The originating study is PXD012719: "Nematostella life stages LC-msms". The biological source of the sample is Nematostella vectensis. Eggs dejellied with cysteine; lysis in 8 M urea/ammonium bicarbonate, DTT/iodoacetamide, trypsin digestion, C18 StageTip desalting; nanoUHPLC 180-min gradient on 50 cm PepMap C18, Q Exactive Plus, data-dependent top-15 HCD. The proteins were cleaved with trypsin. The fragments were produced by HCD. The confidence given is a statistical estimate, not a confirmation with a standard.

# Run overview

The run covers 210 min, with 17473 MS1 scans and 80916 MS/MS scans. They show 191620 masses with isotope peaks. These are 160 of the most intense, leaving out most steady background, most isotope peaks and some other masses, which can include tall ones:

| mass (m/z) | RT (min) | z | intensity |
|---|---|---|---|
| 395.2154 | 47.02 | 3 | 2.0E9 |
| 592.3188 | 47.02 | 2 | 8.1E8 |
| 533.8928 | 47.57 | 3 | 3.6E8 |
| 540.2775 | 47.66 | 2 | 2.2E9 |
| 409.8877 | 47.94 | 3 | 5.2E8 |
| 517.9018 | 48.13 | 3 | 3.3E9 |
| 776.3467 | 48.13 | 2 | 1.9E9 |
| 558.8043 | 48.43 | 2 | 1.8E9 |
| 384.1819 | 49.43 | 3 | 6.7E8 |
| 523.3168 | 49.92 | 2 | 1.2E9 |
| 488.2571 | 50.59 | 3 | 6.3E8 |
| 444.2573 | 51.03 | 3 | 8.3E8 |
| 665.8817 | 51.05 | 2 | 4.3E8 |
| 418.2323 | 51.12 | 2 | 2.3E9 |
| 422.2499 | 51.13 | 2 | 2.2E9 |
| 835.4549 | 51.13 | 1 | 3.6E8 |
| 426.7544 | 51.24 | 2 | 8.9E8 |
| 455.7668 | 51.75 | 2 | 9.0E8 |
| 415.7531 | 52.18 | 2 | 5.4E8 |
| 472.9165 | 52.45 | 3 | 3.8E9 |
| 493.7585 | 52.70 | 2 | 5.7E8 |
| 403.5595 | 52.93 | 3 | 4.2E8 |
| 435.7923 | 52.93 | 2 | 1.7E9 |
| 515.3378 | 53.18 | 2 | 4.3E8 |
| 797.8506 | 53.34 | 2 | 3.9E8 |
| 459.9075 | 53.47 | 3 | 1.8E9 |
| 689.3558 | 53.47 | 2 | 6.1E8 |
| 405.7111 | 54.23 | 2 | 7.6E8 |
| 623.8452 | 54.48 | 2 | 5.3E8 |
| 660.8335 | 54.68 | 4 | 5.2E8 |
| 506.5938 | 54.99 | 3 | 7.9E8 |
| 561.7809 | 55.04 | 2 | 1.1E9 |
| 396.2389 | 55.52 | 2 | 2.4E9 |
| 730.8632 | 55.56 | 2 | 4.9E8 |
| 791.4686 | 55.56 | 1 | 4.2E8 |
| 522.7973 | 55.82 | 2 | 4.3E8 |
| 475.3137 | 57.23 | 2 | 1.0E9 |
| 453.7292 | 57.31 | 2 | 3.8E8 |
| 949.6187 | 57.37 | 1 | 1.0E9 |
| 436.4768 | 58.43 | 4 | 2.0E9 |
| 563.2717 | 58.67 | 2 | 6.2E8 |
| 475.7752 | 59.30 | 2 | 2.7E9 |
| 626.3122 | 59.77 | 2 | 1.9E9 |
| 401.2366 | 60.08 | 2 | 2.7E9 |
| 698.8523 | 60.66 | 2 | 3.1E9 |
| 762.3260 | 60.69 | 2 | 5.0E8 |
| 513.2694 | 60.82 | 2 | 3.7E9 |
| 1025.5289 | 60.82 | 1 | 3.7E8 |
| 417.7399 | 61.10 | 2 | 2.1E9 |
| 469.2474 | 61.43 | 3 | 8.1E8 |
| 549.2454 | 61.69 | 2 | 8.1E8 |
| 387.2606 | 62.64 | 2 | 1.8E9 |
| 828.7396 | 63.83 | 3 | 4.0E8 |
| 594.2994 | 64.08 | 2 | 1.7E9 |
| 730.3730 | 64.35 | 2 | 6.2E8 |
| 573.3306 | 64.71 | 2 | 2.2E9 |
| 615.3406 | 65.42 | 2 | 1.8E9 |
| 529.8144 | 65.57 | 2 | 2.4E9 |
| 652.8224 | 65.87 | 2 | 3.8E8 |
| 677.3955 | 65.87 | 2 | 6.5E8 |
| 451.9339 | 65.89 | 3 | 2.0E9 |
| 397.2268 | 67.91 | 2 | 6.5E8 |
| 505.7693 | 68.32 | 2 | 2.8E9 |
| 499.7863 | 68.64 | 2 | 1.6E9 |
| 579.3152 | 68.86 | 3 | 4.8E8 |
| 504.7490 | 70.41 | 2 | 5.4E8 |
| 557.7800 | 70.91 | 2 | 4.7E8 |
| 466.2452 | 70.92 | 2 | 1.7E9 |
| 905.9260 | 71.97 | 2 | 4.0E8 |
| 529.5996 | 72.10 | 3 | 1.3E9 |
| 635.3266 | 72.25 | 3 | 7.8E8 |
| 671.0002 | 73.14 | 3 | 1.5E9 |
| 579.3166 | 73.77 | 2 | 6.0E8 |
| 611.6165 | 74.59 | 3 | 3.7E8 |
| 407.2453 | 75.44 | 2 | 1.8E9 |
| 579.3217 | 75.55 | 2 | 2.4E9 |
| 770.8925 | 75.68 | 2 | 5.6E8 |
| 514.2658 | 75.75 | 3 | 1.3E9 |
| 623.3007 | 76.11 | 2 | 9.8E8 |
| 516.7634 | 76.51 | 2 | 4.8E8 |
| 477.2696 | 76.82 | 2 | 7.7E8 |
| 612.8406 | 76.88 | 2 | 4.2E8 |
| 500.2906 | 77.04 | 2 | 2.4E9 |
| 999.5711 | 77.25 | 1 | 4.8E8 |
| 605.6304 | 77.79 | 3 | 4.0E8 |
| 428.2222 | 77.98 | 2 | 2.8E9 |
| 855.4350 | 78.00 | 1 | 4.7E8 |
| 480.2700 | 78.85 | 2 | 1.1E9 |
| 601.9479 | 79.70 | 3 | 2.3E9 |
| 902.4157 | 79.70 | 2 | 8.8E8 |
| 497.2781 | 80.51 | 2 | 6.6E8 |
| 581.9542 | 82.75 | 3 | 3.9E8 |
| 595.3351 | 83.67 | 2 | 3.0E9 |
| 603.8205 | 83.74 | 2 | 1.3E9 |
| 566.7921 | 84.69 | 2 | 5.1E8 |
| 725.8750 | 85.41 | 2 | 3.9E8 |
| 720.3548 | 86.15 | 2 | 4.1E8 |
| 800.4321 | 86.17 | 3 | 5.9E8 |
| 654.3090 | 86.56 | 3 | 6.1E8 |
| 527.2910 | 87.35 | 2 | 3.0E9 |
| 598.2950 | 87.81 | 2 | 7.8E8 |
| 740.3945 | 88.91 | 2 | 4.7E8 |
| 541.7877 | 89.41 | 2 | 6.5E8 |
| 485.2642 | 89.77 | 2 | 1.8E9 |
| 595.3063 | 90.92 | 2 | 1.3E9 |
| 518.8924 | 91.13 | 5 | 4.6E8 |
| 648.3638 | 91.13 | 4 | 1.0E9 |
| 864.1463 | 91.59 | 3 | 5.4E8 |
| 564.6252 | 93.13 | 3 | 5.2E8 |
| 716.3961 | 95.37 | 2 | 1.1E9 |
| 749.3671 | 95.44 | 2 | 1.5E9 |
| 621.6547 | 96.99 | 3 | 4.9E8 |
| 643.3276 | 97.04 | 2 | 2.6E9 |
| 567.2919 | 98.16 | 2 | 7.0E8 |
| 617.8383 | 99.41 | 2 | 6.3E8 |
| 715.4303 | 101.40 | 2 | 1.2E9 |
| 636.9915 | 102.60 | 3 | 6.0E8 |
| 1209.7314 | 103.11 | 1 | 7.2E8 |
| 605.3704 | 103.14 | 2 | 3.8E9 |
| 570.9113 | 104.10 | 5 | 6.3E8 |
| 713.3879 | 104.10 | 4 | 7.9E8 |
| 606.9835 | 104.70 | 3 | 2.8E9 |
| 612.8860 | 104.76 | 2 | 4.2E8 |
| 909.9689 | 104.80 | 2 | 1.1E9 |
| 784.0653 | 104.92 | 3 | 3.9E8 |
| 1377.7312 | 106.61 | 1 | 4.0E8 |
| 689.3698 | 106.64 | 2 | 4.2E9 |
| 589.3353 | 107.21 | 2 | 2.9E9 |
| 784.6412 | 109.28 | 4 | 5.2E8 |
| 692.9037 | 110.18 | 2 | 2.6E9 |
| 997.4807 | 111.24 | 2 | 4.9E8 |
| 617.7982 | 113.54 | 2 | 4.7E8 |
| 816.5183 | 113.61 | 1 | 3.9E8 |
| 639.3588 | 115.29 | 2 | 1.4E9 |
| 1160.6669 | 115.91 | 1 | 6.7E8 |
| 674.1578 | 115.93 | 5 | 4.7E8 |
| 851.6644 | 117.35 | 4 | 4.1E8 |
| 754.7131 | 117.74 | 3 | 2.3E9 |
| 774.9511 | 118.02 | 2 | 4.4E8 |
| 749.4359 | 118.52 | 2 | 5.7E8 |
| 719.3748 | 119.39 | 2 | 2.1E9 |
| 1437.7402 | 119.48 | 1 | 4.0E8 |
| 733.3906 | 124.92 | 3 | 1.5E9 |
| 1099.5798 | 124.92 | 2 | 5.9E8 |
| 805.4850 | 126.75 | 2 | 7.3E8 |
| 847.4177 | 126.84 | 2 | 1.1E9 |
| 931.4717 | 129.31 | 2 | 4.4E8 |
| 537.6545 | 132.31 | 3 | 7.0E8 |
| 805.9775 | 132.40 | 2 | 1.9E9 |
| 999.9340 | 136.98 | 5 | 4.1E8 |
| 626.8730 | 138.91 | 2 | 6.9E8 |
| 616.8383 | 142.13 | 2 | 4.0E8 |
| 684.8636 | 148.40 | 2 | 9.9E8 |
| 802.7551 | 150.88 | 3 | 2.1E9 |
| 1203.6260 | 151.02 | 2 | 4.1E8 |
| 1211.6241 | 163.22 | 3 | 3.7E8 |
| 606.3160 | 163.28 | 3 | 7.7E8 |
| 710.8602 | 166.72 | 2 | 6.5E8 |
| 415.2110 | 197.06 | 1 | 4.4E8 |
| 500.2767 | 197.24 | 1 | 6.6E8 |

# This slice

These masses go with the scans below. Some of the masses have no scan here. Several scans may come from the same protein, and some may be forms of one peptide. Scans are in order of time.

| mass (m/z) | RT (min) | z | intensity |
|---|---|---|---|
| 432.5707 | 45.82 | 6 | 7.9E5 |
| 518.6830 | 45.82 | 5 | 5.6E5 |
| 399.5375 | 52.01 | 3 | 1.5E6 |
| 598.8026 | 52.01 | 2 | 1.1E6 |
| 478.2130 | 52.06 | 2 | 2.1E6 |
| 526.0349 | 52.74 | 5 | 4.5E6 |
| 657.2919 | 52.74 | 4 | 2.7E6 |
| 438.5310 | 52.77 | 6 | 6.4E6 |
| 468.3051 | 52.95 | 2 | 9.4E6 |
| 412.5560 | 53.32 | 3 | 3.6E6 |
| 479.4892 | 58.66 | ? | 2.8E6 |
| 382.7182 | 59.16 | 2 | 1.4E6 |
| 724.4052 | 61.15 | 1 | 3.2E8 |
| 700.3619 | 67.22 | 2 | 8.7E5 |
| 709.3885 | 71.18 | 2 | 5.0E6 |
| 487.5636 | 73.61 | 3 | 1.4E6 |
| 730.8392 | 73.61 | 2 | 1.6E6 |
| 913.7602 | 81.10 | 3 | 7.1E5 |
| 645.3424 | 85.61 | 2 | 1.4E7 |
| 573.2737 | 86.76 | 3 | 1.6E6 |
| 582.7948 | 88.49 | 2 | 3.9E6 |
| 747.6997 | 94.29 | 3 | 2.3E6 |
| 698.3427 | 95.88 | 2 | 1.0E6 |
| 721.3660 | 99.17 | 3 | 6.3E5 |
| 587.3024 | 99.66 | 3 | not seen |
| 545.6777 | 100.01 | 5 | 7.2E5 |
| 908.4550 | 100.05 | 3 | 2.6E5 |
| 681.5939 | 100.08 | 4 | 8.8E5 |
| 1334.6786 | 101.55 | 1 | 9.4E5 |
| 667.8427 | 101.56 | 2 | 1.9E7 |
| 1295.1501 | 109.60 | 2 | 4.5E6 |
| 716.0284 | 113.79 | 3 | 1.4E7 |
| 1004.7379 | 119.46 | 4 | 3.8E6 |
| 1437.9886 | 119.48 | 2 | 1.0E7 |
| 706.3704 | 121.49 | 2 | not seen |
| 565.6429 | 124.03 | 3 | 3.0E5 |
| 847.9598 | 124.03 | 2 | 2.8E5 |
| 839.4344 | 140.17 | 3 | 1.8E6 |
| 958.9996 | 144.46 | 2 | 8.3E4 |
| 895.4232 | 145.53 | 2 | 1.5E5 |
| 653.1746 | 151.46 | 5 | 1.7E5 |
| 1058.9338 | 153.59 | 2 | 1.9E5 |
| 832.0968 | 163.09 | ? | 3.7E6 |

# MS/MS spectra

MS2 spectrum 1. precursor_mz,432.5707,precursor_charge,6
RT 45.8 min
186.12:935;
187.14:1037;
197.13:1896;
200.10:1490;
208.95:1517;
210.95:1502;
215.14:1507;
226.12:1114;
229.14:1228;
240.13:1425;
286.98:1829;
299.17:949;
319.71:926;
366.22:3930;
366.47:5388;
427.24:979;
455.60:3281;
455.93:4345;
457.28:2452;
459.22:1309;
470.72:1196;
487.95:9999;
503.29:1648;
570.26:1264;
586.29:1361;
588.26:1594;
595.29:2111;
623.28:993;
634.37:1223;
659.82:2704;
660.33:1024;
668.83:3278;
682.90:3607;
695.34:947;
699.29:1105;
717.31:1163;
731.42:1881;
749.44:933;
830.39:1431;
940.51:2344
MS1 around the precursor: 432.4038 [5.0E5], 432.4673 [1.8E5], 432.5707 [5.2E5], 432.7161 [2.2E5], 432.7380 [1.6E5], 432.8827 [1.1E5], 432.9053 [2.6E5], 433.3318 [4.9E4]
Fragment ions:
ion	m/z
y5²⁺	229.14
PAA internal	240.13
b3	299.17
y13³⁺	455.60
y13³⁺ isotope	455.93
y5	457.28
y14³⁺	487.95
y12²⁺	634.37
y13²⁺	682.90
y14²⁺	731.42
y9	940.51
Assignment: VAQLEEGKSADPPAKKPEEKPAAAK isolated at M+1 (strong)
Protein: Elongation factor 1-delta (NEMVEDRAFT_v1g219557, A7SYL3)

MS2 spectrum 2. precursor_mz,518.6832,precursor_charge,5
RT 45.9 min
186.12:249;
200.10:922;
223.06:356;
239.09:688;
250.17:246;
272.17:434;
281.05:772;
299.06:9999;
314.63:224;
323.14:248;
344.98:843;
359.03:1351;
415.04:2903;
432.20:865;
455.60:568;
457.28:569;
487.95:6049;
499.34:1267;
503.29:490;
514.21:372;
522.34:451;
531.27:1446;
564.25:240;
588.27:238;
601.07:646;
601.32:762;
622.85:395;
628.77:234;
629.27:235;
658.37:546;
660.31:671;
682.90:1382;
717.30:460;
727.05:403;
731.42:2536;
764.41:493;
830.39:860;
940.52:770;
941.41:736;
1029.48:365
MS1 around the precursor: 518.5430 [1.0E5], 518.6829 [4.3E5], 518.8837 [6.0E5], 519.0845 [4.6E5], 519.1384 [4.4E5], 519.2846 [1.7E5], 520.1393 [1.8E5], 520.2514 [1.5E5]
Fragment ions:
ion	m/z
y13³⁺	455.60
y5	457.28
y14³⁺	487.95
PPAKK internal	522.34
y13²⁺	682.90
y14²⁺	731.42
y22³⁺	764.41
y9	940.52
Assignment: VAQLEEGKSADPPAKKPEEKPAAAK (weak)
Protein: Elongation factor 1-delta (NEMVEDRAFT_v1g219557, A7SYL3), if the peptide is right

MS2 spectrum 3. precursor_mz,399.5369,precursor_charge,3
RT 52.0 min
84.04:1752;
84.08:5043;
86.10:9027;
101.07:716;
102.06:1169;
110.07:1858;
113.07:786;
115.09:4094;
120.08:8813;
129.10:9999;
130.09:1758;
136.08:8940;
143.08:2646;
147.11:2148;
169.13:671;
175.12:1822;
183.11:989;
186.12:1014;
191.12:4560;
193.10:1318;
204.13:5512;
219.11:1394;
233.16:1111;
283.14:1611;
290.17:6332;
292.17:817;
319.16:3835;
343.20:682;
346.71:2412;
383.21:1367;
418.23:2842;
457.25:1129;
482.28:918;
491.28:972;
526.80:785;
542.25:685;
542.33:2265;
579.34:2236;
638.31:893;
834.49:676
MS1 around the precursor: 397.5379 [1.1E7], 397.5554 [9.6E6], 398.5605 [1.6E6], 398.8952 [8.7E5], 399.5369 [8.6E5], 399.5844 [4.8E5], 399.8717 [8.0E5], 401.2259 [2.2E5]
Fragment ions:
ion	m/z
E-H2O immonium	84.04
K-NH3 immonium	84.08
L/I immonium	86.10
E immonium	102.06
y1-H2O	129.10
y1-NH3	130.09
Y immonium	136.08
y1	147.11
y2-H2O	186.12
y2	204.13
y3	319.16
y4	418.23
y6	638.31
Assignment: LKGMEGYVDGK (very strong)
Protein: Uncharacterized protein (NEMVEDRAFT_v1g243071, A7S5U8)

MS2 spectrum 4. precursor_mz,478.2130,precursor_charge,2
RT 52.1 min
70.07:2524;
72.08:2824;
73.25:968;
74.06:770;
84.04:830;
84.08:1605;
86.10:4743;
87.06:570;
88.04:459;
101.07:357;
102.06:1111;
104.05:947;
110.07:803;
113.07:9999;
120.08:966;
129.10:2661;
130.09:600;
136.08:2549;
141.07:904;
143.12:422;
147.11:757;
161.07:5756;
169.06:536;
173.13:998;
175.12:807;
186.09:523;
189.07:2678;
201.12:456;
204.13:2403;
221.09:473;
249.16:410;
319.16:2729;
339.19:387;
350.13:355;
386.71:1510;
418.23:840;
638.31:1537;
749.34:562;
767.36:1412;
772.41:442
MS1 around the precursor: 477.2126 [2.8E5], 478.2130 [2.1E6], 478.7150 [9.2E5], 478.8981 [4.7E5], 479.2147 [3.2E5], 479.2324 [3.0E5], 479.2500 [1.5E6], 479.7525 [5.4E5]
Compared with scan 3, the neutral mass is about 241.18 Da lighter. Shared peaks include scan 3's y1, y2, y3, y4 and y6.
Fragment ions:
ion	m/z
V immonium	72.08
E-H2O immonium	84.04
K-NH3 immonium	84.08
D immonium	88.04
E immonium	102.06
M immonium	104.05
y1-H2O	129.10
y1-NH3	130.09
Y immonium	136.08
y1	147.11
a2	161.07
b2	189.07
y2	204.13
GY internal	221.09
y3	319.16
EGY internal	350.13
y4	418.23
y6	638.31
y7-H2O	749.34
y7	767.36
Assignment: GMEGYVDGK (very strong)
Protein: Uncharacterized protein (NEMVEDRAFT_v1g243071, A7S5U8)

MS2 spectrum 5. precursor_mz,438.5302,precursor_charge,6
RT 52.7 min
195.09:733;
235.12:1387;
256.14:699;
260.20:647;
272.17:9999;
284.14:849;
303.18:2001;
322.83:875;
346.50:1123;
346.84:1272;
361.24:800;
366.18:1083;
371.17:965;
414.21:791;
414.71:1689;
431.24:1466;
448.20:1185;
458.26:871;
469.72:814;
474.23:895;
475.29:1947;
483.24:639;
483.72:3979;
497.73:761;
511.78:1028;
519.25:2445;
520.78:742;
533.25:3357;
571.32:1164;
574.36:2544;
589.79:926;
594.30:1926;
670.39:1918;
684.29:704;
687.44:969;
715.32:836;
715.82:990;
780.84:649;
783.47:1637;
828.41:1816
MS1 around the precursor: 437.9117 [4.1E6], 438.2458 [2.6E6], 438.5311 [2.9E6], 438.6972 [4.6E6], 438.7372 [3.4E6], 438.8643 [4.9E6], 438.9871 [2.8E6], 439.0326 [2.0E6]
Fragment ions:
ion	m/z
y3	303.18
y6²⁺	366.18
y4-NH3	414.21
y7²⁺	414.71
y4	431.24
y11³⁺	448.20
y8²⁺	483.24
y5	594.30
y12²⁺	715.32
y12²⁺ isotope	715.82
y13²⁺	780.84
y7	828.41
Assignment: VSC(+57.02)GHGGKPWMSDFDHPHYQAGR (strong)
Protein: Peptidase M20 dimerisation domain-containing protein (NEMVEDRAFT_v1g183701, A7RZC0)

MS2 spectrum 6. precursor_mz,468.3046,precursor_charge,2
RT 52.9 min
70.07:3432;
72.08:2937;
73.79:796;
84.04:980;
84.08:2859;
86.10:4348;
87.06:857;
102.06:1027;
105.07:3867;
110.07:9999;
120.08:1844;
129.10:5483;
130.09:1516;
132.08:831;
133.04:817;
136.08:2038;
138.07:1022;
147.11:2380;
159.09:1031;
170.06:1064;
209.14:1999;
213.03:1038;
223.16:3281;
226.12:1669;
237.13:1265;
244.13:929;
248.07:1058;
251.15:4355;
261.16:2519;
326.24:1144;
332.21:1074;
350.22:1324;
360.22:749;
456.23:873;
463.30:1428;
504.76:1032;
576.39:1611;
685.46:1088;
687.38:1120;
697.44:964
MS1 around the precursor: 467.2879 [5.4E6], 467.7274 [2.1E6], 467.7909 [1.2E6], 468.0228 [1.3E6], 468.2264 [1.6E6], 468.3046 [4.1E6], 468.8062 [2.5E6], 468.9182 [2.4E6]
Fragment ions:
ion	m/z
V immonium	72.08
K-NH3 immonium	84.08
L/I immonium	86.10
N immonium	87.06
H immonium	110.07
y1-H2O	129.10
y1-NH3	130.09
y1	147.11
a2	223.16
y2-NH3	244.13
b2	251.15
y2	261.16
LVI internal	326.24
b3-H2O	332.21
b3	350.22
y3	360.22
b4	463.30
b5	576.39
y6	685.46
Assignment: HLVILVNK (very strong)
Protein: Tr-type G domain-containing protein (NEMVEDRAFT_v1g85083, A7RKR5)

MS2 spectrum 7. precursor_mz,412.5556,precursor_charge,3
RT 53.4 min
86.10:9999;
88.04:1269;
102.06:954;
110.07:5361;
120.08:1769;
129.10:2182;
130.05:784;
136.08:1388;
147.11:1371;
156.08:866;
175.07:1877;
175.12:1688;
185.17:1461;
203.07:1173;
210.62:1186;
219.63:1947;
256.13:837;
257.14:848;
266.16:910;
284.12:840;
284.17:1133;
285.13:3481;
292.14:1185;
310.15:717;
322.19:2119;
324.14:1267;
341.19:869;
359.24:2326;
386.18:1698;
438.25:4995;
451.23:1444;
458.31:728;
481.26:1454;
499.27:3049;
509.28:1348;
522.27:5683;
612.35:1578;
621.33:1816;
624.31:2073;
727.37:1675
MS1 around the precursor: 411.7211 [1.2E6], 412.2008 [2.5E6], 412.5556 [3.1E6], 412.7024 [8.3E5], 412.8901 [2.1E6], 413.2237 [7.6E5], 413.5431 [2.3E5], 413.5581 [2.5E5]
Fragment ions:
ion	m/z
L/I immonium	86.10
D immonium	88.04
H immonium	110.07
F immonium	120.08
y1-H2O	129.10
y1	147.11
y4²⁺	219.63
a2	257.14
y2-H2O	266.16
DAP internal	284.12
y2	284.17
b2	285.13
PGH internal	292.14
y3	341.19
b3	386.18
y4	438.25
b4-H2O	481.26
b4	499.27
y5	509.28
b5	612.35
y6	624.31
b6	727.37
Assignment: HFTLLDAPGHK (very strong)
Protein: Tr-type G domain-containing protein (NEMVEDRAFT_v1g85083, A7RKR5)

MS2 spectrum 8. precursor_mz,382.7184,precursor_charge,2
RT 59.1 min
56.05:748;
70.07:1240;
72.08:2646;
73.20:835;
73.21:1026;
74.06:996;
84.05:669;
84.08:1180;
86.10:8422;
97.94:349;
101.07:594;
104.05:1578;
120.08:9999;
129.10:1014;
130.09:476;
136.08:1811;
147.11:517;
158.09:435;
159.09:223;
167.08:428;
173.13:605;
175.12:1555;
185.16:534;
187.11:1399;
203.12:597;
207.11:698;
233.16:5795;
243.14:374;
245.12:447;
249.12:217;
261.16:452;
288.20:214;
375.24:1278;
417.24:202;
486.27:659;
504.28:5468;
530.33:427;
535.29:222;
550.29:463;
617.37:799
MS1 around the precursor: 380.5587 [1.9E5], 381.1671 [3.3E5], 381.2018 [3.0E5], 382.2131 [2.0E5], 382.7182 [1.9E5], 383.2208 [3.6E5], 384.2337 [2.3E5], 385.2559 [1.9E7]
Fragment ions: none made
Assignment: no reliable match

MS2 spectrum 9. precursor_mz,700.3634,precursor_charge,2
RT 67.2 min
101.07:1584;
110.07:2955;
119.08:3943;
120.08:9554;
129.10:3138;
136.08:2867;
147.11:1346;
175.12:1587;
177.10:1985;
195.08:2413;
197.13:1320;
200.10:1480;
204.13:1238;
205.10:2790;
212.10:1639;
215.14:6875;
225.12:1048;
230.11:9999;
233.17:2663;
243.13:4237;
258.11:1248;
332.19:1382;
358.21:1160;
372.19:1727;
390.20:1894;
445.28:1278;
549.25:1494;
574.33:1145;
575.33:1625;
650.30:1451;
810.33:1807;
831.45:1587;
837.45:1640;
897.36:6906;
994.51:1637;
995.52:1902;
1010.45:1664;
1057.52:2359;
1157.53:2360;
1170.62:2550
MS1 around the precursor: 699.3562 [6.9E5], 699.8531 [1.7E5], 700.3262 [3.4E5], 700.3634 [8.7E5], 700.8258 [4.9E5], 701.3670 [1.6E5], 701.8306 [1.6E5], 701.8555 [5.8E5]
Fragment ions:
ion	m/z
Q immonium	101.07
y1-H2O	129.10
Y immonium	136.08
y1	147.11
y2	204.13
b2-H2O	212.10
b2	230.11
y3	332.19
y4	445.28
y7	837.45
y9	1057.52
y10	1170.62
Assignment: TQLGYTYQIQGK (very strong)
Protein: Signal recognition particle subunit SRP72 (NEMVEDRAFT_v1g85930, A7RLD9)

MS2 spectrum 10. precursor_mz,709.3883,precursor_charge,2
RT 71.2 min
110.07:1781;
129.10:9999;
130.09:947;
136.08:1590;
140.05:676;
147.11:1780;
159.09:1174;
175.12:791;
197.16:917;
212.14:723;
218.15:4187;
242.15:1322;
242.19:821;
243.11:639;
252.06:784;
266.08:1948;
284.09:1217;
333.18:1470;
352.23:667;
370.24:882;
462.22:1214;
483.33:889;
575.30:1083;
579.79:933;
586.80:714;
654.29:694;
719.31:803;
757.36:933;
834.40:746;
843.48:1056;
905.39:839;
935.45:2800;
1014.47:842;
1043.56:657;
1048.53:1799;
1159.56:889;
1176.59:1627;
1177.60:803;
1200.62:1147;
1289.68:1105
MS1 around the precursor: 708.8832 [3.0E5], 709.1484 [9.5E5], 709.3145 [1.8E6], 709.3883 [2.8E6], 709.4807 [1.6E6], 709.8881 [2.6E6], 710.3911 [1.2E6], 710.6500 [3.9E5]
Fragment ions:
ion	m/z
y1-H2O	129.10
y1-NH3	130.09
y1	147.11
y2	218.15
LQ internal	242.15
b2	242.19
y3	333.18
b3-H2O	352.23
b3	370.24
y4	462.22
b4	483.33
y5	575.30
y10-H2O²⁺	579.79
y7	834.40
b7	843.48
y8	935.45
y9	1048.53
y10-NH3	1159.56
y10	1176.59
b10	1200.62
y11	1289.68
Assignment: KLQITC(+57.02)VIEDAK (very strong)
Protein: Elongation factor 1-delta (NEMVEDRAFT_v1g219557, A7SYL3)

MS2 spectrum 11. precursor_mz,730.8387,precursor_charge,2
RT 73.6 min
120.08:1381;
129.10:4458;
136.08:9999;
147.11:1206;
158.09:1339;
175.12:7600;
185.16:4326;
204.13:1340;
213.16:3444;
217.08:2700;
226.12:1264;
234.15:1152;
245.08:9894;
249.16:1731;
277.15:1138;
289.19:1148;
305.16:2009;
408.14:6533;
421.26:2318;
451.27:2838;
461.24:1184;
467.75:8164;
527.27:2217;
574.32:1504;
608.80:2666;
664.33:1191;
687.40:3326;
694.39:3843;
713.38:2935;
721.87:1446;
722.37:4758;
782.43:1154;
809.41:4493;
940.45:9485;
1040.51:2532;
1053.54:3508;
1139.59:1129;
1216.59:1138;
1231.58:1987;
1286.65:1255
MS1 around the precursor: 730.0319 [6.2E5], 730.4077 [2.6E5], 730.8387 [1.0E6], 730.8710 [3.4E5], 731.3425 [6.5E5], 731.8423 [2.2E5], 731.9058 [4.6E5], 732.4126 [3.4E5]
Fragment ions:
ion	m/z
Y immonium	136.08
y1-NH3	158.09
y1	175.12
a2	217.08
b2	245.08
YI-CO internal	249.16
YI internal	277.15
b3	408.14
y3	451.27
y8²⁺	527.27
y9²⁺	608.80
y5	694.39
y6	809.41
y7	940.45
y8	1053.54
y9	1216.59
Assignment: DEYIMDKDIYR (very strong)
Protein: Uncharacterized protein (NEMVEDRAFT_v1g243071, A7S5U8)

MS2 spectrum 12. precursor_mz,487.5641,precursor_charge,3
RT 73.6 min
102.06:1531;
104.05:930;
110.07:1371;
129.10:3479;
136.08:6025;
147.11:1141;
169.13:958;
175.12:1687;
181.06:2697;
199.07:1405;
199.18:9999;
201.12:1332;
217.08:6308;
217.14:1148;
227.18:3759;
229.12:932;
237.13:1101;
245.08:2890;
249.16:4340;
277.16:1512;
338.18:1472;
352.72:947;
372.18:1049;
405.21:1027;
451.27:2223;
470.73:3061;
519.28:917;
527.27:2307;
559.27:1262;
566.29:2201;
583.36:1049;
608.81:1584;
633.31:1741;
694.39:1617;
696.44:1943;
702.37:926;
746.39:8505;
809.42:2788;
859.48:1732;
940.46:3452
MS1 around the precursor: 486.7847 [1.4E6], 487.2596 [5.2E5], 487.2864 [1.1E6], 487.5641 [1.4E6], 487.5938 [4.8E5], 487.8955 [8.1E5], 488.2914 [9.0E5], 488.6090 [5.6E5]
Same neutral mass as scan 11, in a different charge state and at about the same time. The peaks in common include that scan's b2, y1, y3, y5, y6, y7, y8²⁺ and y9²⁺.
Fragment ions:
ion	m/z
E immonium	102.06
M immonium	104.05
Y immonium	136.08
y1	175.12
DI-CO internal	201.12
a2	217.08
DI internal	229.12
b2	245.08
YI-CO internal	249.16
YI internal	277.16
y2	338.18
y6²⁺	405.21
y3	451.27
y7²⁺	470.73
y8²⁺	527.27
y4	566.29
y9²⁺	608.81
y5	694.39
y6	809.42
y7	940.46
Assignment: DEYIMDKDIYR (very strong)
Protein: Uncharacterized protein (NEMVEDRAFT_v1g243071, A7S5U8)

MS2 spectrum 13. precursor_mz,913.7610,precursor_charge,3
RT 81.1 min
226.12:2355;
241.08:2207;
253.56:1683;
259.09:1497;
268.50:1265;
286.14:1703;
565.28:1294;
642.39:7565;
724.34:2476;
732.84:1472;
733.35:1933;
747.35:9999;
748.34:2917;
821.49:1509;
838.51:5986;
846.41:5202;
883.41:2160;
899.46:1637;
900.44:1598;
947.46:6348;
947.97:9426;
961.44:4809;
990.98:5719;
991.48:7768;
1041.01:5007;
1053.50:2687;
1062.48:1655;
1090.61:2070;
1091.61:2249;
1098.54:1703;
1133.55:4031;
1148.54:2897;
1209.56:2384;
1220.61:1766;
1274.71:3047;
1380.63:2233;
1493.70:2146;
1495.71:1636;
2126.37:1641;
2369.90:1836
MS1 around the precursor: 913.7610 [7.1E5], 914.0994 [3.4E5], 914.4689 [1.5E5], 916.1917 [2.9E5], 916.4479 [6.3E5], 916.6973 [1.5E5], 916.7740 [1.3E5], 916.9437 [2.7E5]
Fragment ions:
ion	m/z
b3	286.14
y12²⁺	747.35
y7	899.46
y16²⁺	947.46
y16²⁺ isotope	947.97
y17²⁺	990.98
y17²⁺ isotope	991.48
y9	1133.55
y10	1220.61
y11	1380.63
y12	1493.70
Assignment: GVEEEDVSPGFVLC(+57.02)SPHNLC(+57.02)HTVR isolated at M+1 (strong)
Protein: Tr-type G domain-containing protein (NEMVEDRAFT_v1g85083, A7RKR5)

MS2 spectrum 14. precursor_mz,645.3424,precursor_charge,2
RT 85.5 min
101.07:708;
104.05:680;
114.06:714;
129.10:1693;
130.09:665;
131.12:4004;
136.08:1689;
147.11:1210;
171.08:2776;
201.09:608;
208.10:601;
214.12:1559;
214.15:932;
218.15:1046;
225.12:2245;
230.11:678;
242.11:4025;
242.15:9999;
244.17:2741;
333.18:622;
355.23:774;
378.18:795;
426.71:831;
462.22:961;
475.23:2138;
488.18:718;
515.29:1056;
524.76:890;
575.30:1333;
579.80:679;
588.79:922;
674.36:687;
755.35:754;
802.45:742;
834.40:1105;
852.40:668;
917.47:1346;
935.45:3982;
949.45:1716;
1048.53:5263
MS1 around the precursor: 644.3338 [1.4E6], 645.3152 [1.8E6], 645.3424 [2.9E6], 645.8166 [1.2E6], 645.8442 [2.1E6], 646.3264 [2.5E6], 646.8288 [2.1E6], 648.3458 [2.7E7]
Compared with scan 10, the neutral mass is about 128.09 Da lighter. The peaks in common include that scan's y1, y2, y3, y4, y5, y7, y8 and y9. Moved by the same mass: scan 10's b3 to 242.15 (b2 here), b4 to 355.23 (b3 here).
Fragment ions:
ion	m/z
Q immonium	101.07
y1-H2O	129.10
y1-NH3	130.09
y1	147.11
a2	214.15
y2	218.15
b2-NH3	225.12
b2	242.15
y3	333.18
b3	355.23
y4	462.22
y5	575.30
y10-H2O²⁺	579.80
y10²⁺	588.79
y6	674.36
y7	834.40
y8	935.45
y9	1048.53
Assignment: LQITC(+57.02)VIEDAK (very strong)
Protein: Elongation factor 1-delta (NEMVEDRAFT_v1g219557, A7SYL3)

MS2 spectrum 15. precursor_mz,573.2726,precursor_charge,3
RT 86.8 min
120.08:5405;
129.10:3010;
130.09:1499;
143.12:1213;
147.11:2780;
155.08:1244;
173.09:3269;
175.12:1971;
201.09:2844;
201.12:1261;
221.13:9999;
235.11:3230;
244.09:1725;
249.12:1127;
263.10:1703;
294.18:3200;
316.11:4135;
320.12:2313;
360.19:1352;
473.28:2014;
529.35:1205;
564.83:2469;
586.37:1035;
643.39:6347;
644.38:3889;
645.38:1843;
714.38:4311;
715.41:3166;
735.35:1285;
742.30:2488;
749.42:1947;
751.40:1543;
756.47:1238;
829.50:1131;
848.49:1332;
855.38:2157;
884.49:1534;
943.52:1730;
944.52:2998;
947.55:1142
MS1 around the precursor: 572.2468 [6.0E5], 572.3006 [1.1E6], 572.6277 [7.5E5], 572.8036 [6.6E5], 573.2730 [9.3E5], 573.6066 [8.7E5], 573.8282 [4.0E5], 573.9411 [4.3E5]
Fragment ions:
ion	m/z
F immonium	120.08
y1-H2O	129.10
y1-NH3	130.09
y1	147.11
a2	221.13
b2	249.12
y2	294.18
y12²⁺	735.35
y6	751.40
Assignment: TFNEFDNVVDKDFK (strong)
Protein: Prominin-like protein (NEMVEDRAFT_v1g209704, A7SBH1)

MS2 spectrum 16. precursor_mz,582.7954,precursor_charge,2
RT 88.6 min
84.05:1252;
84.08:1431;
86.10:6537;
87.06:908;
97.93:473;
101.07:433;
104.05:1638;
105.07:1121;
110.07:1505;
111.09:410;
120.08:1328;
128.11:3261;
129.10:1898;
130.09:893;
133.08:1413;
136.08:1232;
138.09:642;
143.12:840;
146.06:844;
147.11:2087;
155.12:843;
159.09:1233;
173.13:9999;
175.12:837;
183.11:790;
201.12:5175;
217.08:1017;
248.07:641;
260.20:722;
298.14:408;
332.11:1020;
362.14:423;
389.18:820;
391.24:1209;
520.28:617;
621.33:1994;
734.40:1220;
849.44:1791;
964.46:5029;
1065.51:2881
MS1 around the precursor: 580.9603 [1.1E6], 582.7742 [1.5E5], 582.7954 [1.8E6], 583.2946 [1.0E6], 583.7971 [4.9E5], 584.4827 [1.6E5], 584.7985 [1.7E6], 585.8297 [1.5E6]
Fragment ions:
ion	m/z
E-H2O immonium	84.05
K-NH3 immonium	84.08
L/I immonium	86.10
M immonium	104.05
y1-H2O	129.10
y1-NH3	130.09
y1	147.11
a2	173.13
b2-H2O	183.11
b2	201.12
TD internal	217.08
y2	260.20
b3-H2O	298.14
TDD internal	332.11
TEM internal	362.14
y3	391.24
y4	520.28
y5	621.33
y6	734.40
y7	849.44
y8	964.46
y9	1065.51
Assignment: VTDDLTEMLK (very strong)
Protein: Elongation factor 1-delta (NEMVEDRAFT_v1g219557, A7SYL3)

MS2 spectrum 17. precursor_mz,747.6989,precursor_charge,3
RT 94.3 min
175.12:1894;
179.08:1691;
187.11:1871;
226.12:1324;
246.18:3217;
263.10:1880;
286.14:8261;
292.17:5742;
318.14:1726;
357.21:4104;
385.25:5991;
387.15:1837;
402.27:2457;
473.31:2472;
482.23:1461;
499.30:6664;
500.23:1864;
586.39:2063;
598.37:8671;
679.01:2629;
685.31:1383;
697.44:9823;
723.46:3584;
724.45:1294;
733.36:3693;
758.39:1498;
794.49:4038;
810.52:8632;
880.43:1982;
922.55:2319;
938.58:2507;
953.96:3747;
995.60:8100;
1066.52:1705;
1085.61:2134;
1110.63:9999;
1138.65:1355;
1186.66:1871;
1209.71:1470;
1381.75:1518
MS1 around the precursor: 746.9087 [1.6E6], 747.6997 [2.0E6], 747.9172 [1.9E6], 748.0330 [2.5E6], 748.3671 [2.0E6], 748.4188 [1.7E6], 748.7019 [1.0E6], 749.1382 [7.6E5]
Fragment ions:
ion	m/z
a1	179.08
y2	246.18
b2-NH3	318.14
y4	402.27
y5	473.31
y6	586.39
y18³⁺	679.01
y14²⁺	758.39
y8	794.49
y16²⁺	880.43
y9	922.55
y17²⁺	953.96
y10	1085.61
y11	1186.66
Assignment: (+43.01)-YKFDEAEETYQAHLAGVVK (moderate); or YK(+43.01)FDEAEETYQAHLAGVVK (very weak)
Protein: Elongation factor 1-delta (NEMVEDRAFT_v1g219557, A7SYL3)

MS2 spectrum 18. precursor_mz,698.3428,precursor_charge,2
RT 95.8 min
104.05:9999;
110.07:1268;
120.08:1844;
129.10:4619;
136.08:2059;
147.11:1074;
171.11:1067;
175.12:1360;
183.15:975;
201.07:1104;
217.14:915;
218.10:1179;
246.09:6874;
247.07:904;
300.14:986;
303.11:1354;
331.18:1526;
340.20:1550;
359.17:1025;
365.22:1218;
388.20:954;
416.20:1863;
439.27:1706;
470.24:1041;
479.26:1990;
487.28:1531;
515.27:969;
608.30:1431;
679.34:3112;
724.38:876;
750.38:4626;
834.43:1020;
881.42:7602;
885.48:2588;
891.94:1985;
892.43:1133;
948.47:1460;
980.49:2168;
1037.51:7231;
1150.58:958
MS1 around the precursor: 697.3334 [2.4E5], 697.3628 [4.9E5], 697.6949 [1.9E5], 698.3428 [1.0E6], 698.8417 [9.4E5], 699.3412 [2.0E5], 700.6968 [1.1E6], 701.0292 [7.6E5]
Fragment ions:
ion	m/z
M immonium	104.05
F immonium	120.08
y1-H2O	129.10
y1	147.11
LG internal	171.11
a3	218.10
b3	246.09
a4	331.18
b4	359.17
y3	365.22
a5	388.20
b5	416.20
y4	479.26
b6	515.27
y5	608.30
y6	679.34
y7	750.38
y8	881.42
y9	980.49
y10	1037.51
y11	1150.58
Assignment: GGMLGVMAAENFAK (very strong)
Protein: Calcium/calmodulin-dependent protein kinase type IV (NEMVEDRAFT_v1g184645, A7S1X1)

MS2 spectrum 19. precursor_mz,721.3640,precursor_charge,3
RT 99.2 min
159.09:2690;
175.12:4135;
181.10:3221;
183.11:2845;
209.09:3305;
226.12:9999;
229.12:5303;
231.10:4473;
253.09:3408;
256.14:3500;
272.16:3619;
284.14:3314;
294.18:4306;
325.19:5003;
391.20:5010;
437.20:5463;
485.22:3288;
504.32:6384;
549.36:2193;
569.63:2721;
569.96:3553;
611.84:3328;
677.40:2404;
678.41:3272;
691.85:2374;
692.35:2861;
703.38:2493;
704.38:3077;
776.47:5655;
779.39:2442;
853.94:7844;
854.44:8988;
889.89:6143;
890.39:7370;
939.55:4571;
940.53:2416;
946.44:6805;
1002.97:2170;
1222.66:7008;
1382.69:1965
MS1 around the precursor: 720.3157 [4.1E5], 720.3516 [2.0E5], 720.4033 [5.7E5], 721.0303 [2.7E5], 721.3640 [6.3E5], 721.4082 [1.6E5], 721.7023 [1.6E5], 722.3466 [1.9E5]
Fragment ions:
ion	m/z
W immonium	159.09
b2-H2O	209.09
PQV internal	325.19
b4-H2O	437.20
PQVC(+57.02) internal	485.22
y4	504.32
y10²⁺	611.84
y11²⁺	691.85
y11²⁺ isotope	692.35
y7	776.47
b7	779.39
y14²⁺	853.94
y14²⁺ isotope	854.44
y10	1222.66
y11	1382.69
Assignment: EPLDPQVC(+57.02)PWYSGKPFLK isolated at M+1 (strong)
Protein: Tr-type G domain-containing protein (NEMVEDRAFT_v1g85083, A7RKR5)

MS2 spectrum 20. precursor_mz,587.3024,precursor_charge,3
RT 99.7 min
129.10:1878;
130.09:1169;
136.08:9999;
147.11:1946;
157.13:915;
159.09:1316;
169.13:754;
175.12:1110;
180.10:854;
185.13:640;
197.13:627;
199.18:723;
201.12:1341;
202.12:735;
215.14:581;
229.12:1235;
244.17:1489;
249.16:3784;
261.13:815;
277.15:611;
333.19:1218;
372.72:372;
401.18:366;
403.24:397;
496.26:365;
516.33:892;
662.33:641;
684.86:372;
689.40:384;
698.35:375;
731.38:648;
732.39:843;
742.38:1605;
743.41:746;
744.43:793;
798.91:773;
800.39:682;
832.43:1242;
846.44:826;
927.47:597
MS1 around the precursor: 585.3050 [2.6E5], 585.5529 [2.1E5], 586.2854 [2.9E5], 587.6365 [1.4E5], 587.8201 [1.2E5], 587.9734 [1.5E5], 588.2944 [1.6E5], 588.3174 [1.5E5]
Fragment ions:
ion	m/z
y1-H2O	129.10
y1-NH3	130.09
Y immonium	136.08
y1	147.11
W immonium	159.09
LT-H2O internal	197.13
SL internal	201.12
LT internal	215.14
LD internal	229.12
a2	249.16
b2	277.15
y2	333.19
y3	496.26
y11²⁺	684.86
y5	698.35
y12²⁺	742.38
y13²⁺	798.91
Assignment: YLDSLNKDLTTYWK (very strong)
Protein: Uncharacterized protein (NEMVEDRAFT_v1g243071, A7S5U8)

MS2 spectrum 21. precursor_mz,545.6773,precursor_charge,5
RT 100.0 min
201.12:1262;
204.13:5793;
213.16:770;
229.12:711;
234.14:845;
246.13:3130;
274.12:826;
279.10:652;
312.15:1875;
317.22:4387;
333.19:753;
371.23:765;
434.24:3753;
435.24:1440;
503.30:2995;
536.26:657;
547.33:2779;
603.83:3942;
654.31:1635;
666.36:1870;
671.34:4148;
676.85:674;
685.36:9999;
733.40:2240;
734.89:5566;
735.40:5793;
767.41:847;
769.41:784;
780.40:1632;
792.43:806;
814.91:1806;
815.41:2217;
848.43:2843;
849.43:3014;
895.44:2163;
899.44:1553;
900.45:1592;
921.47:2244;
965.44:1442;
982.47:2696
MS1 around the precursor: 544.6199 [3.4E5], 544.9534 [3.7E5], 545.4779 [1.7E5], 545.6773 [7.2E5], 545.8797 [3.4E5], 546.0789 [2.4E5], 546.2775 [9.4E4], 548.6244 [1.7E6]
Fragment ions:
ion	m/z
IS internal	201.12
y2	204.13
DY internal	279.10
PVD internal	312.15
y3	317.22
y4	503.30
YVC(+57.02)I internal	536.26
b10²⁺	603.83
y5	666.36
b11-NH3²⁺	676.85
b11²⁺	685.36
b12²⁺	734.89
b12²⁺ isotope	735.40
b6	767.41
y6	780.40
b13²⁺	814.91
b13²⁺ isotope	815.41
y8-NH3	965.44
y8	982.47
Assignment: KKDTFFKPVDYVC(+57.02)ISDNYWLGK isolated at M+1 (very strong)
Protein: Peptidase M20 dimerisation domain-containing protein (NEMVEDRAFT_v1g183701, A7RZC0)

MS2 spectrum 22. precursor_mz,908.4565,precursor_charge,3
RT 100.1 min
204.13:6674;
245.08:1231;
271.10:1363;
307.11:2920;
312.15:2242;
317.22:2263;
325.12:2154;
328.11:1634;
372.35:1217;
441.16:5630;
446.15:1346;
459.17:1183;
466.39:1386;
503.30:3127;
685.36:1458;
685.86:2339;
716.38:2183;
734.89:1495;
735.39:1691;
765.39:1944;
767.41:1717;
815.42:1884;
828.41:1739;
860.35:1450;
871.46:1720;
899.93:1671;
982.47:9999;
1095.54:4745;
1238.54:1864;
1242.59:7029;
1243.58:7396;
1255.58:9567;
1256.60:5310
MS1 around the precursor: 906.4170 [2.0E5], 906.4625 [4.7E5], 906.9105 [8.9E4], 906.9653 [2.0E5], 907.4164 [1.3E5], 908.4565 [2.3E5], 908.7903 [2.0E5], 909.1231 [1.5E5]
Fragment ions:
ion	m/z
y2	204.13
PVD internal	312.15
y3	317.22
y4	503.30
b11²⁺	685.36
b11²⁺ isotope	685.86
b12²⁺	734.89
b6	767.41
y8	982.47
y9	1095.54
y10-NH3	1238.54
y10	1255.58
Assignment: KKDTFFKPVDYVC(+57.02)ISDNYWLGK (strong)
Protein: Peptidase M20 dimerisation domain-containing protein (NEMVEDRAFT_v1g183701, A7RZC0)

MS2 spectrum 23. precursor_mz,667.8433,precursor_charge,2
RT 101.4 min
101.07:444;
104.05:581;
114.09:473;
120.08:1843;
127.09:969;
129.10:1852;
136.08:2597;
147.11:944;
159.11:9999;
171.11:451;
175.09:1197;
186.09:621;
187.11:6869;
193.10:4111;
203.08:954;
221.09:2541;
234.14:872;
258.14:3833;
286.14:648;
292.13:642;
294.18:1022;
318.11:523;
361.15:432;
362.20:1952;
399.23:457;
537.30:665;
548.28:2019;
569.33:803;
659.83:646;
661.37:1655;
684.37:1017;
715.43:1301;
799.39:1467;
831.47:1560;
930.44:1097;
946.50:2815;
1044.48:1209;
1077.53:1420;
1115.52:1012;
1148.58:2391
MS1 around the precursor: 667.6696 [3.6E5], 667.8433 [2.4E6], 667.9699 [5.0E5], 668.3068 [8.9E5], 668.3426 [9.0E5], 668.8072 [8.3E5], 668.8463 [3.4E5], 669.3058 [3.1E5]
Fragment ions:
ion	m/z
M immonium	104.05
y1-H2O	129.10
y1	147.11
a2	159.11
VA internal	171.11
AM-CO internal	175.09
b2	187.11
AM internal	203.08
y2	234.14
b3	258.14
DGL internal	286.14
AMD internal	318.11
y4	362.20
y5	548.28
y6	661.37
y8	831.47
y9	946.50
y10	1077.53
y11	1148.58
Assignment: SVAMDGLLWGASK (very strong)
Protein: Elongation factor 1-delta (NEMVEDRAFT_v1g219557, A7SYL3)

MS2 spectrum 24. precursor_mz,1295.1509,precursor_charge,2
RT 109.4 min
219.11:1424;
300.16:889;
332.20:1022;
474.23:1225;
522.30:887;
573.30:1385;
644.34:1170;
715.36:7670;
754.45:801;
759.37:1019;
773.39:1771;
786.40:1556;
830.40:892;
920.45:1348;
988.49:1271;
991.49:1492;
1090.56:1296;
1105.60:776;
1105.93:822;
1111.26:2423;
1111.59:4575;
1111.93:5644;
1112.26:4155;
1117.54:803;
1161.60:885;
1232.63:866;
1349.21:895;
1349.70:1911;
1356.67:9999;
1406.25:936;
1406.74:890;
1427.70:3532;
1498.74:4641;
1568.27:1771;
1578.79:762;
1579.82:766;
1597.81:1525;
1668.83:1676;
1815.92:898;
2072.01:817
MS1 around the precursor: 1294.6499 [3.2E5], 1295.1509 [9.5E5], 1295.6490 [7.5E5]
Fragment ions: none made
Assignment: none found

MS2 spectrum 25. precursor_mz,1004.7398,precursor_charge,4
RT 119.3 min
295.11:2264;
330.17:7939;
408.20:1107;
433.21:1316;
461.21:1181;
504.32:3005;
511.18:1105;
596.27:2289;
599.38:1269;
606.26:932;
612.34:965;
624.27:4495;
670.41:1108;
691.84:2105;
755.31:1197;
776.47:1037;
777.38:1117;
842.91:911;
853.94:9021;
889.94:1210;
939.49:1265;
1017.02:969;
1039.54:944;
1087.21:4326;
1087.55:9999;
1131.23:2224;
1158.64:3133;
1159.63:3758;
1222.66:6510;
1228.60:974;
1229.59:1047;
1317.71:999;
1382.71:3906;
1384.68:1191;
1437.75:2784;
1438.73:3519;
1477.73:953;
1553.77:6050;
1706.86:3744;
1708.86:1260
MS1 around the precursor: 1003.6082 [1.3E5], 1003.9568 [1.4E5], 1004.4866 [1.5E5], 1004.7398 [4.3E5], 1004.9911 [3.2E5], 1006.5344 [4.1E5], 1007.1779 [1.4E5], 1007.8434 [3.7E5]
Fragment ions:
ion	m/z
MY internal	295.11
b3	330.17
IMY internal	408.20
a4	433.21
b4	461.21
y4	504.32
a5	596.27
b5-H2O	606.26
b5	624.27
y11²⁺	691.84
b6	755.31
y7	776.47
y14²⁺	853.94
y29³⁺	1087.21
y29³⁺ isotope	1087.55
y10	1222.66
y11	1382.71
y14	1706.86
Assignment: TDIMYMPC(+57.02)SGLTGANLKEPLDPQVC(+57.02)PWYSGKPFLK isolated at M+2 (strong)
Protein: Tr-type G domain-containing protein (NEMVEDRAFT_v1g85083, A7RKR5)

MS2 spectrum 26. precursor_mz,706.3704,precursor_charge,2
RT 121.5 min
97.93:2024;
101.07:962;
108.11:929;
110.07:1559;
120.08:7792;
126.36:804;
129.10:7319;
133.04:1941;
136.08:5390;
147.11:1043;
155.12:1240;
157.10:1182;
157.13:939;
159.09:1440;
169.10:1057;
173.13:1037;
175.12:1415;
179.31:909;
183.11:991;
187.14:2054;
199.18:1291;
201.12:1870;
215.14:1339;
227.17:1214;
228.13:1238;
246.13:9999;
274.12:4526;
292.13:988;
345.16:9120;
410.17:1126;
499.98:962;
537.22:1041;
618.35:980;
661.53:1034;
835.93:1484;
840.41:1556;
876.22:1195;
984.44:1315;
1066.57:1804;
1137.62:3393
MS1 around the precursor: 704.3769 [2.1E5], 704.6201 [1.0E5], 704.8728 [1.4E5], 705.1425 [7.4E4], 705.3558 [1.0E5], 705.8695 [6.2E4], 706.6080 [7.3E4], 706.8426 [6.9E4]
Fragment ions: none made
Assignment: unidentified

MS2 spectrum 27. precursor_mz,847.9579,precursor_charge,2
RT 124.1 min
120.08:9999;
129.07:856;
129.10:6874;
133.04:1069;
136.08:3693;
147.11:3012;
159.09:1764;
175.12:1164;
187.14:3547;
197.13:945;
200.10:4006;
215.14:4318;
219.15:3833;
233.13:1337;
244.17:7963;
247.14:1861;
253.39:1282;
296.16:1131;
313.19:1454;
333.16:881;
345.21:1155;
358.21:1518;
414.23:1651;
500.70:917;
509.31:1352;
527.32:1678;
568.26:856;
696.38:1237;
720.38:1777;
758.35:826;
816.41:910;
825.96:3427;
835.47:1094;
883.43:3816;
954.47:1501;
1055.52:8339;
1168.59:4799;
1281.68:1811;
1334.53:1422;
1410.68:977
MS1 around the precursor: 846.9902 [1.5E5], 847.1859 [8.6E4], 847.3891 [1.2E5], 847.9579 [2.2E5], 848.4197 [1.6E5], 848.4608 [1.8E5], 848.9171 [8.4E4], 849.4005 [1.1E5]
Fragment ions:
ion	m/z
F immonium	120.08
y1-H2O	129.10
Y immonium	136.08
y1	147.11
a2	187.14
b2-H2O	197.13
AQ internal	200.10
b2	215.14
y2	244.17
LAQ internal	313.19
y3	358.21
b4	414.23
b5-H2O	509.31
b5	527.32
y7	883.43
y8	954.47
y9	1055.52
y10	1168.59
y11	1281.68
Assignment: TLAQLITAYSQFNPK (very strong)
Protein: Signal recognition particle subunit SRP72 (NEMVEDRAFT_v1g85930, A7RLD9)

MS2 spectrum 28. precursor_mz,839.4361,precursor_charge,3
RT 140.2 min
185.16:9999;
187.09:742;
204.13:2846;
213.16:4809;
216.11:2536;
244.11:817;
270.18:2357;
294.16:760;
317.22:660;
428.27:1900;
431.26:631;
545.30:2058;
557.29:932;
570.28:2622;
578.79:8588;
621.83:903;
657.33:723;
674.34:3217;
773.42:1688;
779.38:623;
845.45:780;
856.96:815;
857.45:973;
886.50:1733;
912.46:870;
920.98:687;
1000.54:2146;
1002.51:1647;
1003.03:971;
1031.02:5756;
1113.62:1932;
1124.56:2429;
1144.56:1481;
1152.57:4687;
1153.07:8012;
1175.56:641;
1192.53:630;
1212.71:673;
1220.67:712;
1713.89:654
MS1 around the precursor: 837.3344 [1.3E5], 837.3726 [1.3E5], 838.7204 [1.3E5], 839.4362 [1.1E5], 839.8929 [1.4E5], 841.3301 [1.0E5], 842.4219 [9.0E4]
Fragment ions:
ion	m/z
a2	185.16
y2	204.13
b2	213.16
GW-CO internal	216.11
GW internal	244.11
b3	270.18
y3	317.22
y4	431.26
y5	545.30
y6-NH3	657.33
y6	674.34
y7	773.42
y15²⁺	856.96
y15²⁺ isotope	857.45
y8	886.50
y16-NH3²⁺	912.46
y16²⁺	920.98
y9	1000.54
y17²⁺	1002.51
y18²⁺	1031.02
y10	1113.62
y20²⁺	1152.57
y20²⁺ isotope	1153.07
y11	1212.71
Assignment: VLGWGYQFTDHVLNLVENNIGK (very strong)
Protein: Prominin-like protein (NEMVEDRAFT_v1g209704, A7SBH1)

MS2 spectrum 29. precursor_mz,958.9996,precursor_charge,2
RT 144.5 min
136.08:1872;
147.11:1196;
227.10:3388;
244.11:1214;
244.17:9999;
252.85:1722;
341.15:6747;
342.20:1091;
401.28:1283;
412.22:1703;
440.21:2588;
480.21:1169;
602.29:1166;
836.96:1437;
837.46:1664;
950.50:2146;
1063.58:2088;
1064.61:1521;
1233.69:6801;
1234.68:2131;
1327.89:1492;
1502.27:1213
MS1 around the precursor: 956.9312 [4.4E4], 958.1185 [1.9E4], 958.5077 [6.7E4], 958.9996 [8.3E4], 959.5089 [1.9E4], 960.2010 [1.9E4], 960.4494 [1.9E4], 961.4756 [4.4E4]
Fragment ions:
ion	m/z
Y immonium	136.08
y1	147.11
PE internal	227.10
b2	244.11
y2	244.17
PEN internal	341.15
PENV internal	440.21
y15²⁺	836.96
y15²⁺ isotope	837.46
y8	950.50
y9	1063.58
y11	1233.69
Assignment: GWPENVGILAMELYVPK isolated at M+1 (strong)
Protein: Hydroxymethylglutaryl-CoA synthase (NEMVEDRAFT_v1g120697, A7SJQ1)

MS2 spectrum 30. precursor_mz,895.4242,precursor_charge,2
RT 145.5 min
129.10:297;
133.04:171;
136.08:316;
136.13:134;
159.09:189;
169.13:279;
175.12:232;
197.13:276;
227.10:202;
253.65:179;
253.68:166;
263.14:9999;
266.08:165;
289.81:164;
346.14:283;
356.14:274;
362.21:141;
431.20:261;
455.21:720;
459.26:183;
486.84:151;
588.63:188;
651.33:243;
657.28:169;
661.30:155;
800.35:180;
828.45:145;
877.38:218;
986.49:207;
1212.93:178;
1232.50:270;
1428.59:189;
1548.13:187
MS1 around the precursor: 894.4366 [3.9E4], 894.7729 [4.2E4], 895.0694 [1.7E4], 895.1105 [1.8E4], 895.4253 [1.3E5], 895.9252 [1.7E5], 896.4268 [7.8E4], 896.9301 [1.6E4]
Fragment ions:
ion	m/z
VP-CO internal	169.13
VP internal	197.13
PE internal	227.10
y2	263.14
b3	346.14
PEE internal	356.14
y3	362.21
MDLA internal	431.20
PEEV internal	455.21
y4	459.26
PEEVPV internal	651.33
b6	661.30
b8	877.38
b11	1232.50
Assignment: VMDLAMTDPEEVPVPF (strong)
Protein: b(0,+)-type amino acid transporter 1 (NEMVEDRAFT_v1g236893, A7S3T4)

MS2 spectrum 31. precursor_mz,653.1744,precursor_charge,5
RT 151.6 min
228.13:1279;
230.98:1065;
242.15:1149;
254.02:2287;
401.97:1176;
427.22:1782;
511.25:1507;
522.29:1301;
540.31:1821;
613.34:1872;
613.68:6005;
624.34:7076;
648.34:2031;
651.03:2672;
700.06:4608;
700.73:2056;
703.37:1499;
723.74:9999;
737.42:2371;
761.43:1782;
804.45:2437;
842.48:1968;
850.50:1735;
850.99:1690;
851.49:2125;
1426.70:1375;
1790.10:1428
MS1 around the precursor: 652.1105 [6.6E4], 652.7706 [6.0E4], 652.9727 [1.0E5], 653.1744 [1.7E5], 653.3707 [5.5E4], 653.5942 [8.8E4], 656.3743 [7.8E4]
Fragment ions:
ion	m/z
IN internal	228.13
LQ internal	242.15
y4	511.25
b16³⁺	613.34
b16³⁺ isotope	613.68
y5	624.34
b17³⁺	651.03
b18³⁺	700.06
b19³⁺	723.74
y6	737.42
b20³⁺	761.43
b15-NH3²⁺	842.48
y7	850.50
b15²⁺	850.99
b15²⁺ isotope	851.49
Assignment: RLEAALIPFRDFASLHLFALQLLINSYK isolated at M+2 (strong)
Protein: Uncharacterized protein (NEMVEDRAFT_v1g243071, A7S5U8)

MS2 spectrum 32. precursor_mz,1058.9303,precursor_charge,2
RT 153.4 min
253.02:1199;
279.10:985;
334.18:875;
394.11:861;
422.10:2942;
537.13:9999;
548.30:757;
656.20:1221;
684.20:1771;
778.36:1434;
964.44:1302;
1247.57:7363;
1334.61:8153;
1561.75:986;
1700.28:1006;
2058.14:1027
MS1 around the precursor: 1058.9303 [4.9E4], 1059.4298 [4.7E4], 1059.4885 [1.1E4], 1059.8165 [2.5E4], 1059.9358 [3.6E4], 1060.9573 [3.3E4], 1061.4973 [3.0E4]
Fragment ions:
ion	m/z
DY internal	279.10
FVS internal	334.18
a3	394.11
b3	422.10
b4	537.13
y6	548.30
a5	656.20
b5	684.20
y8	778.36
y9	964.44
y11	1247.57
y12	1334.61
Assignment: C(+39.99)DYDFVSPWWDDVSSGAK (weak)
Protein: Calcium/calmodulin-dependent protein kinase type IV (NEMVEDRAFT_v1g184645, A7S1X1), if the peptide is right

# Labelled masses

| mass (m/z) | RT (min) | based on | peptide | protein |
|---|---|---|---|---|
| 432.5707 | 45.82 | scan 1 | VAQLEEGKSADPPAKKPEEKPAAAK isolated at M+1 | Elongation factor 1-delta (A7SYL3) |
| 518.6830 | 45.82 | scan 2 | VAQLEEGKSADPPAKKPEEKPAAAK (uncertain) | Elongation factor 1-delta (A7SYL3), if the peptide is right |
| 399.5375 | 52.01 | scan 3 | LKGMEGYVDGK | Uncharacterized protein (A7S5U8) |
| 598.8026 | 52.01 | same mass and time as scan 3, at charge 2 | LKGMEGYVDGK | Uncharacterized protein (A7S5U8) |
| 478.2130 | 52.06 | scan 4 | GMEGYVDGK | Uncharacterized protein (A7S5U8) |
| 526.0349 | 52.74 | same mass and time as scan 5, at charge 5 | VSC(+57.02)GHGGKPWMSDFDHPHYQAGR | Peptidase M20 dimerisation domain-containing protein (A7RZC0) |
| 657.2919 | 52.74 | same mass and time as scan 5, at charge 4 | VSC(+57.02)GHGGKPWMSDFDHPHYQAGR | Peptidase M20 dimerisation domain-containing protein (A7RZC0) |
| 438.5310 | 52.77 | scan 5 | VSC(+57.02)GHGGKPWMSDFDHPHYQAGR | Peptidase M20 dimerisation domain-containing protein (A7RZC0) |
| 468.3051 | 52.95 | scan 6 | HLVILVNK | Tr-type G domain-containing protein (A7RKR5) |
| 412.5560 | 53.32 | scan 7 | HFTLLDAPGHK | Tr-type G domain-containing protein (A7RKR5) |
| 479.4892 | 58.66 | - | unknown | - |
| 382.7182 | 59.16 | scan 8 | unknown | - |
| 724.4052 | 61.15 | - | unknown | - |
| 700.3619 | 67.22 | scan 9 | TQLGYTYQIQGK | Signal recognition particle subunit SRP72 (A7RLD9) |
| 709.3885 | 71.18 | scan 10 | KLQITC(+57.02)VIEDAK | Elongation factor 1-delta (A7SYL3) |
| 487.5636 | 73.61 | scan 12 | DEYIMDKDIYR | Uncharacterized protein (A7S5U8) |
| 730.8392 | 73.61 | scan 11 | DEYIMDKDIYR | Uncharacterized protein (A7S5U8) |
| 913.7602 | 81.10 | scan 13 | GVEEEDVSPGFVLC(+57.02)SPHNLC(+57.02)HTVR isolated at M+1 | Tr-type G domain-containing protein (A7RKR5) |
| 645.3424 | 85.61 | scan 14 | LQITC(+57.02)VIEDAK | Elongation factor 1-delta (A7SYL3) |
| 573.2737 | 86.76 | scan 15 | TFNEFDNVVDKDFK | Prominin-like protein (A7SBH1) |
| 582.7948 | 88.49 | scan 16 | VTDDLTEMLK | Elongation factor 1-delta (A7SYL3) |
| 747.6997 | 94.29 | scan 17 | (+43.01)-YKFDEAEETYQAHLAGVVK (site uncertain) | Elongation factor 1-delta (A7SYL3) |
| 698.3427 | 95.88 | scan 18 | GGMLGVMAAENFAK | Calcium/calmodulin-dependent protein kinase type IV (A7S1X1) |
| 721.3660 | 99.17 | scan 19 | EPLDPQVC(+57.02)PWYSGKPFLK isolated at M+1 | Tr-type G domain-containing protein (A7RKR5) |
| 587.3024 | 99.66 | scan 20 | YLDSLNKDLTTYWK | Uncharacterized protein (A7S5U8) |
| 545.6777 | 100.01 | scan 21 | KKDTFFKPVDYVC(+57.02)ISDNYWLGK isolated at M+1 | Peptidase M20 dimerisation domain-containing protein (A7RZC0) |
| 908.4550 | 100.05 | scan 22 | KKDTFFKPVDYVC(+57.02)ISDNYWLGK | Peptidase M20 dimerisation domain-containing protein (A7RZC0) |
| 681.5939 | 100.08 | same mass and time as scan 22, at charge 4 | KKDTFFKPVDYVC(+57.02)ISDNYWLGK | Peptidase M20 dimerisation domain-containing protein (A7RZC0) |
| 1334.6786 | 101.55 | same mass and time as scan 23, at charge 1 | SVAMDGLLWGASK | Elongation factor 1-delta (A7SYL3) |
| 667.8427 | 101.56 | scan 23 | SVAMDGLLWGASK | Elongation factor 1-delta (A7SYL3) |
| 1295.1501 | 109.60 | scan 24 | unknown | - |
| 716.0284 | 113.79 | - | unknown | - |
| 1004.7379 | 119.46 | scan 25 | TDIMYMPC(+57.02)SGLTGANLKEPLDPQVC(+57.02)PWYSGKPFLK isolated at M+2 | Tr-type G domain-containing protein (A7RKR5) |
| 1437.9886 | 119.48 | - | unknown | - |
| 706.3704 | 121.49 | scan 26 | unknown | - |
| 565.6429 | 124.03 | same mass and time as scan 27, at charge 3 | TLAQLITAYSQFNPK | Signal recognition particle subunit SRP72 (A7RLD9) |
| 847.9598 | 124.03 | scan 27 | TLAQLITAYSQFNPK | Signal recognition particle subunit SRP72 (A7RLD9) |
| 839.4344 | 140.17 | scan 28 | VLGWGYQFTDHVLNLVENNIGK | Prominin-like protein (A7SBH1) |
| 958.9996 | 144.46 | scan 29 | GWPENVGILAMELYVPK isolated at M+1 | Hydroxymethylglutaryl-CoA synthase (A7SJQ1) |
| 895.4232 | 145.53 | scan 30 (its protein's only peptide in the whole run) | VMDLAMTDPEEVPVPF | b(0,+)-type amino acid transporter 1 (A7S3T4) (rests on one peptide) |
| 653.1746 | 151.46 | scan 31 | RLEAALIPFRDFASLHLFALQLLINSYK isolated at M+2 | Uncharacterized protein (A7S5U8) |
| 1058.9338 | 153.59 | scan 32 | C(+39.99)DYDFVSPWWDDVSSGAK (only a guess) | Calcium/calmodulin-dependent protein kinase type IV (A7S1X1), if the peptide is right |
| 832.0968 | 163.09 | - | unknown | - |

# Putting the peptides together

- Scans 1, 10, 14, 16, 17 and 23: 6 peptides of Elongation factor 1-delta (NEMVEDRAFT_v1g219557, A7SYL3). These scans cover residues 10-28, 92-101, 107-131, 203-215 and 225-236 of its 264 residues. Scan 2 may belong here too.
- Scans 3, 4, 11, 12, 20 and 31: 5 peptides of Uncharacterized protein (NEMVEDRAFT_v1g243071, A7S5U8). These scans cover residues 164-174, 245-272, 325-335 and 416-429 of its 601 residues.
- Scans 5, 21 and 22: 2 peptides of Peptidase M20 dimerisation domain-containing protein (NEMVEDRAFT_v1g183701, A7RZC0). These scans cover residues 182-203 and 378-400 of its 476 residues.
- Scans 6, 7, 13, 19 and 25: 5 peptides of Tr-type G domain-containing protein (NEMVEDRAFT_v1g85083, A7RKR5). These scans cover residues 108-118, 169-176, 209-243 and 325-348 of its 453 residues.
- Scans 9 and 27: 2 peptides of Signal recognition particle subunit SRP72 (NEMVEDRAFT_v1g85930, A7RLD9). These scans cover residues 227-238 and 478-492 of its 651 residues.
- Scans 15 and 28: 2 peptides of Prominin-like protein (NEMVEDRAFT_v1g209704, A7SBH1). These scans cover residues 205-218 and 766-787 of its 894 residues.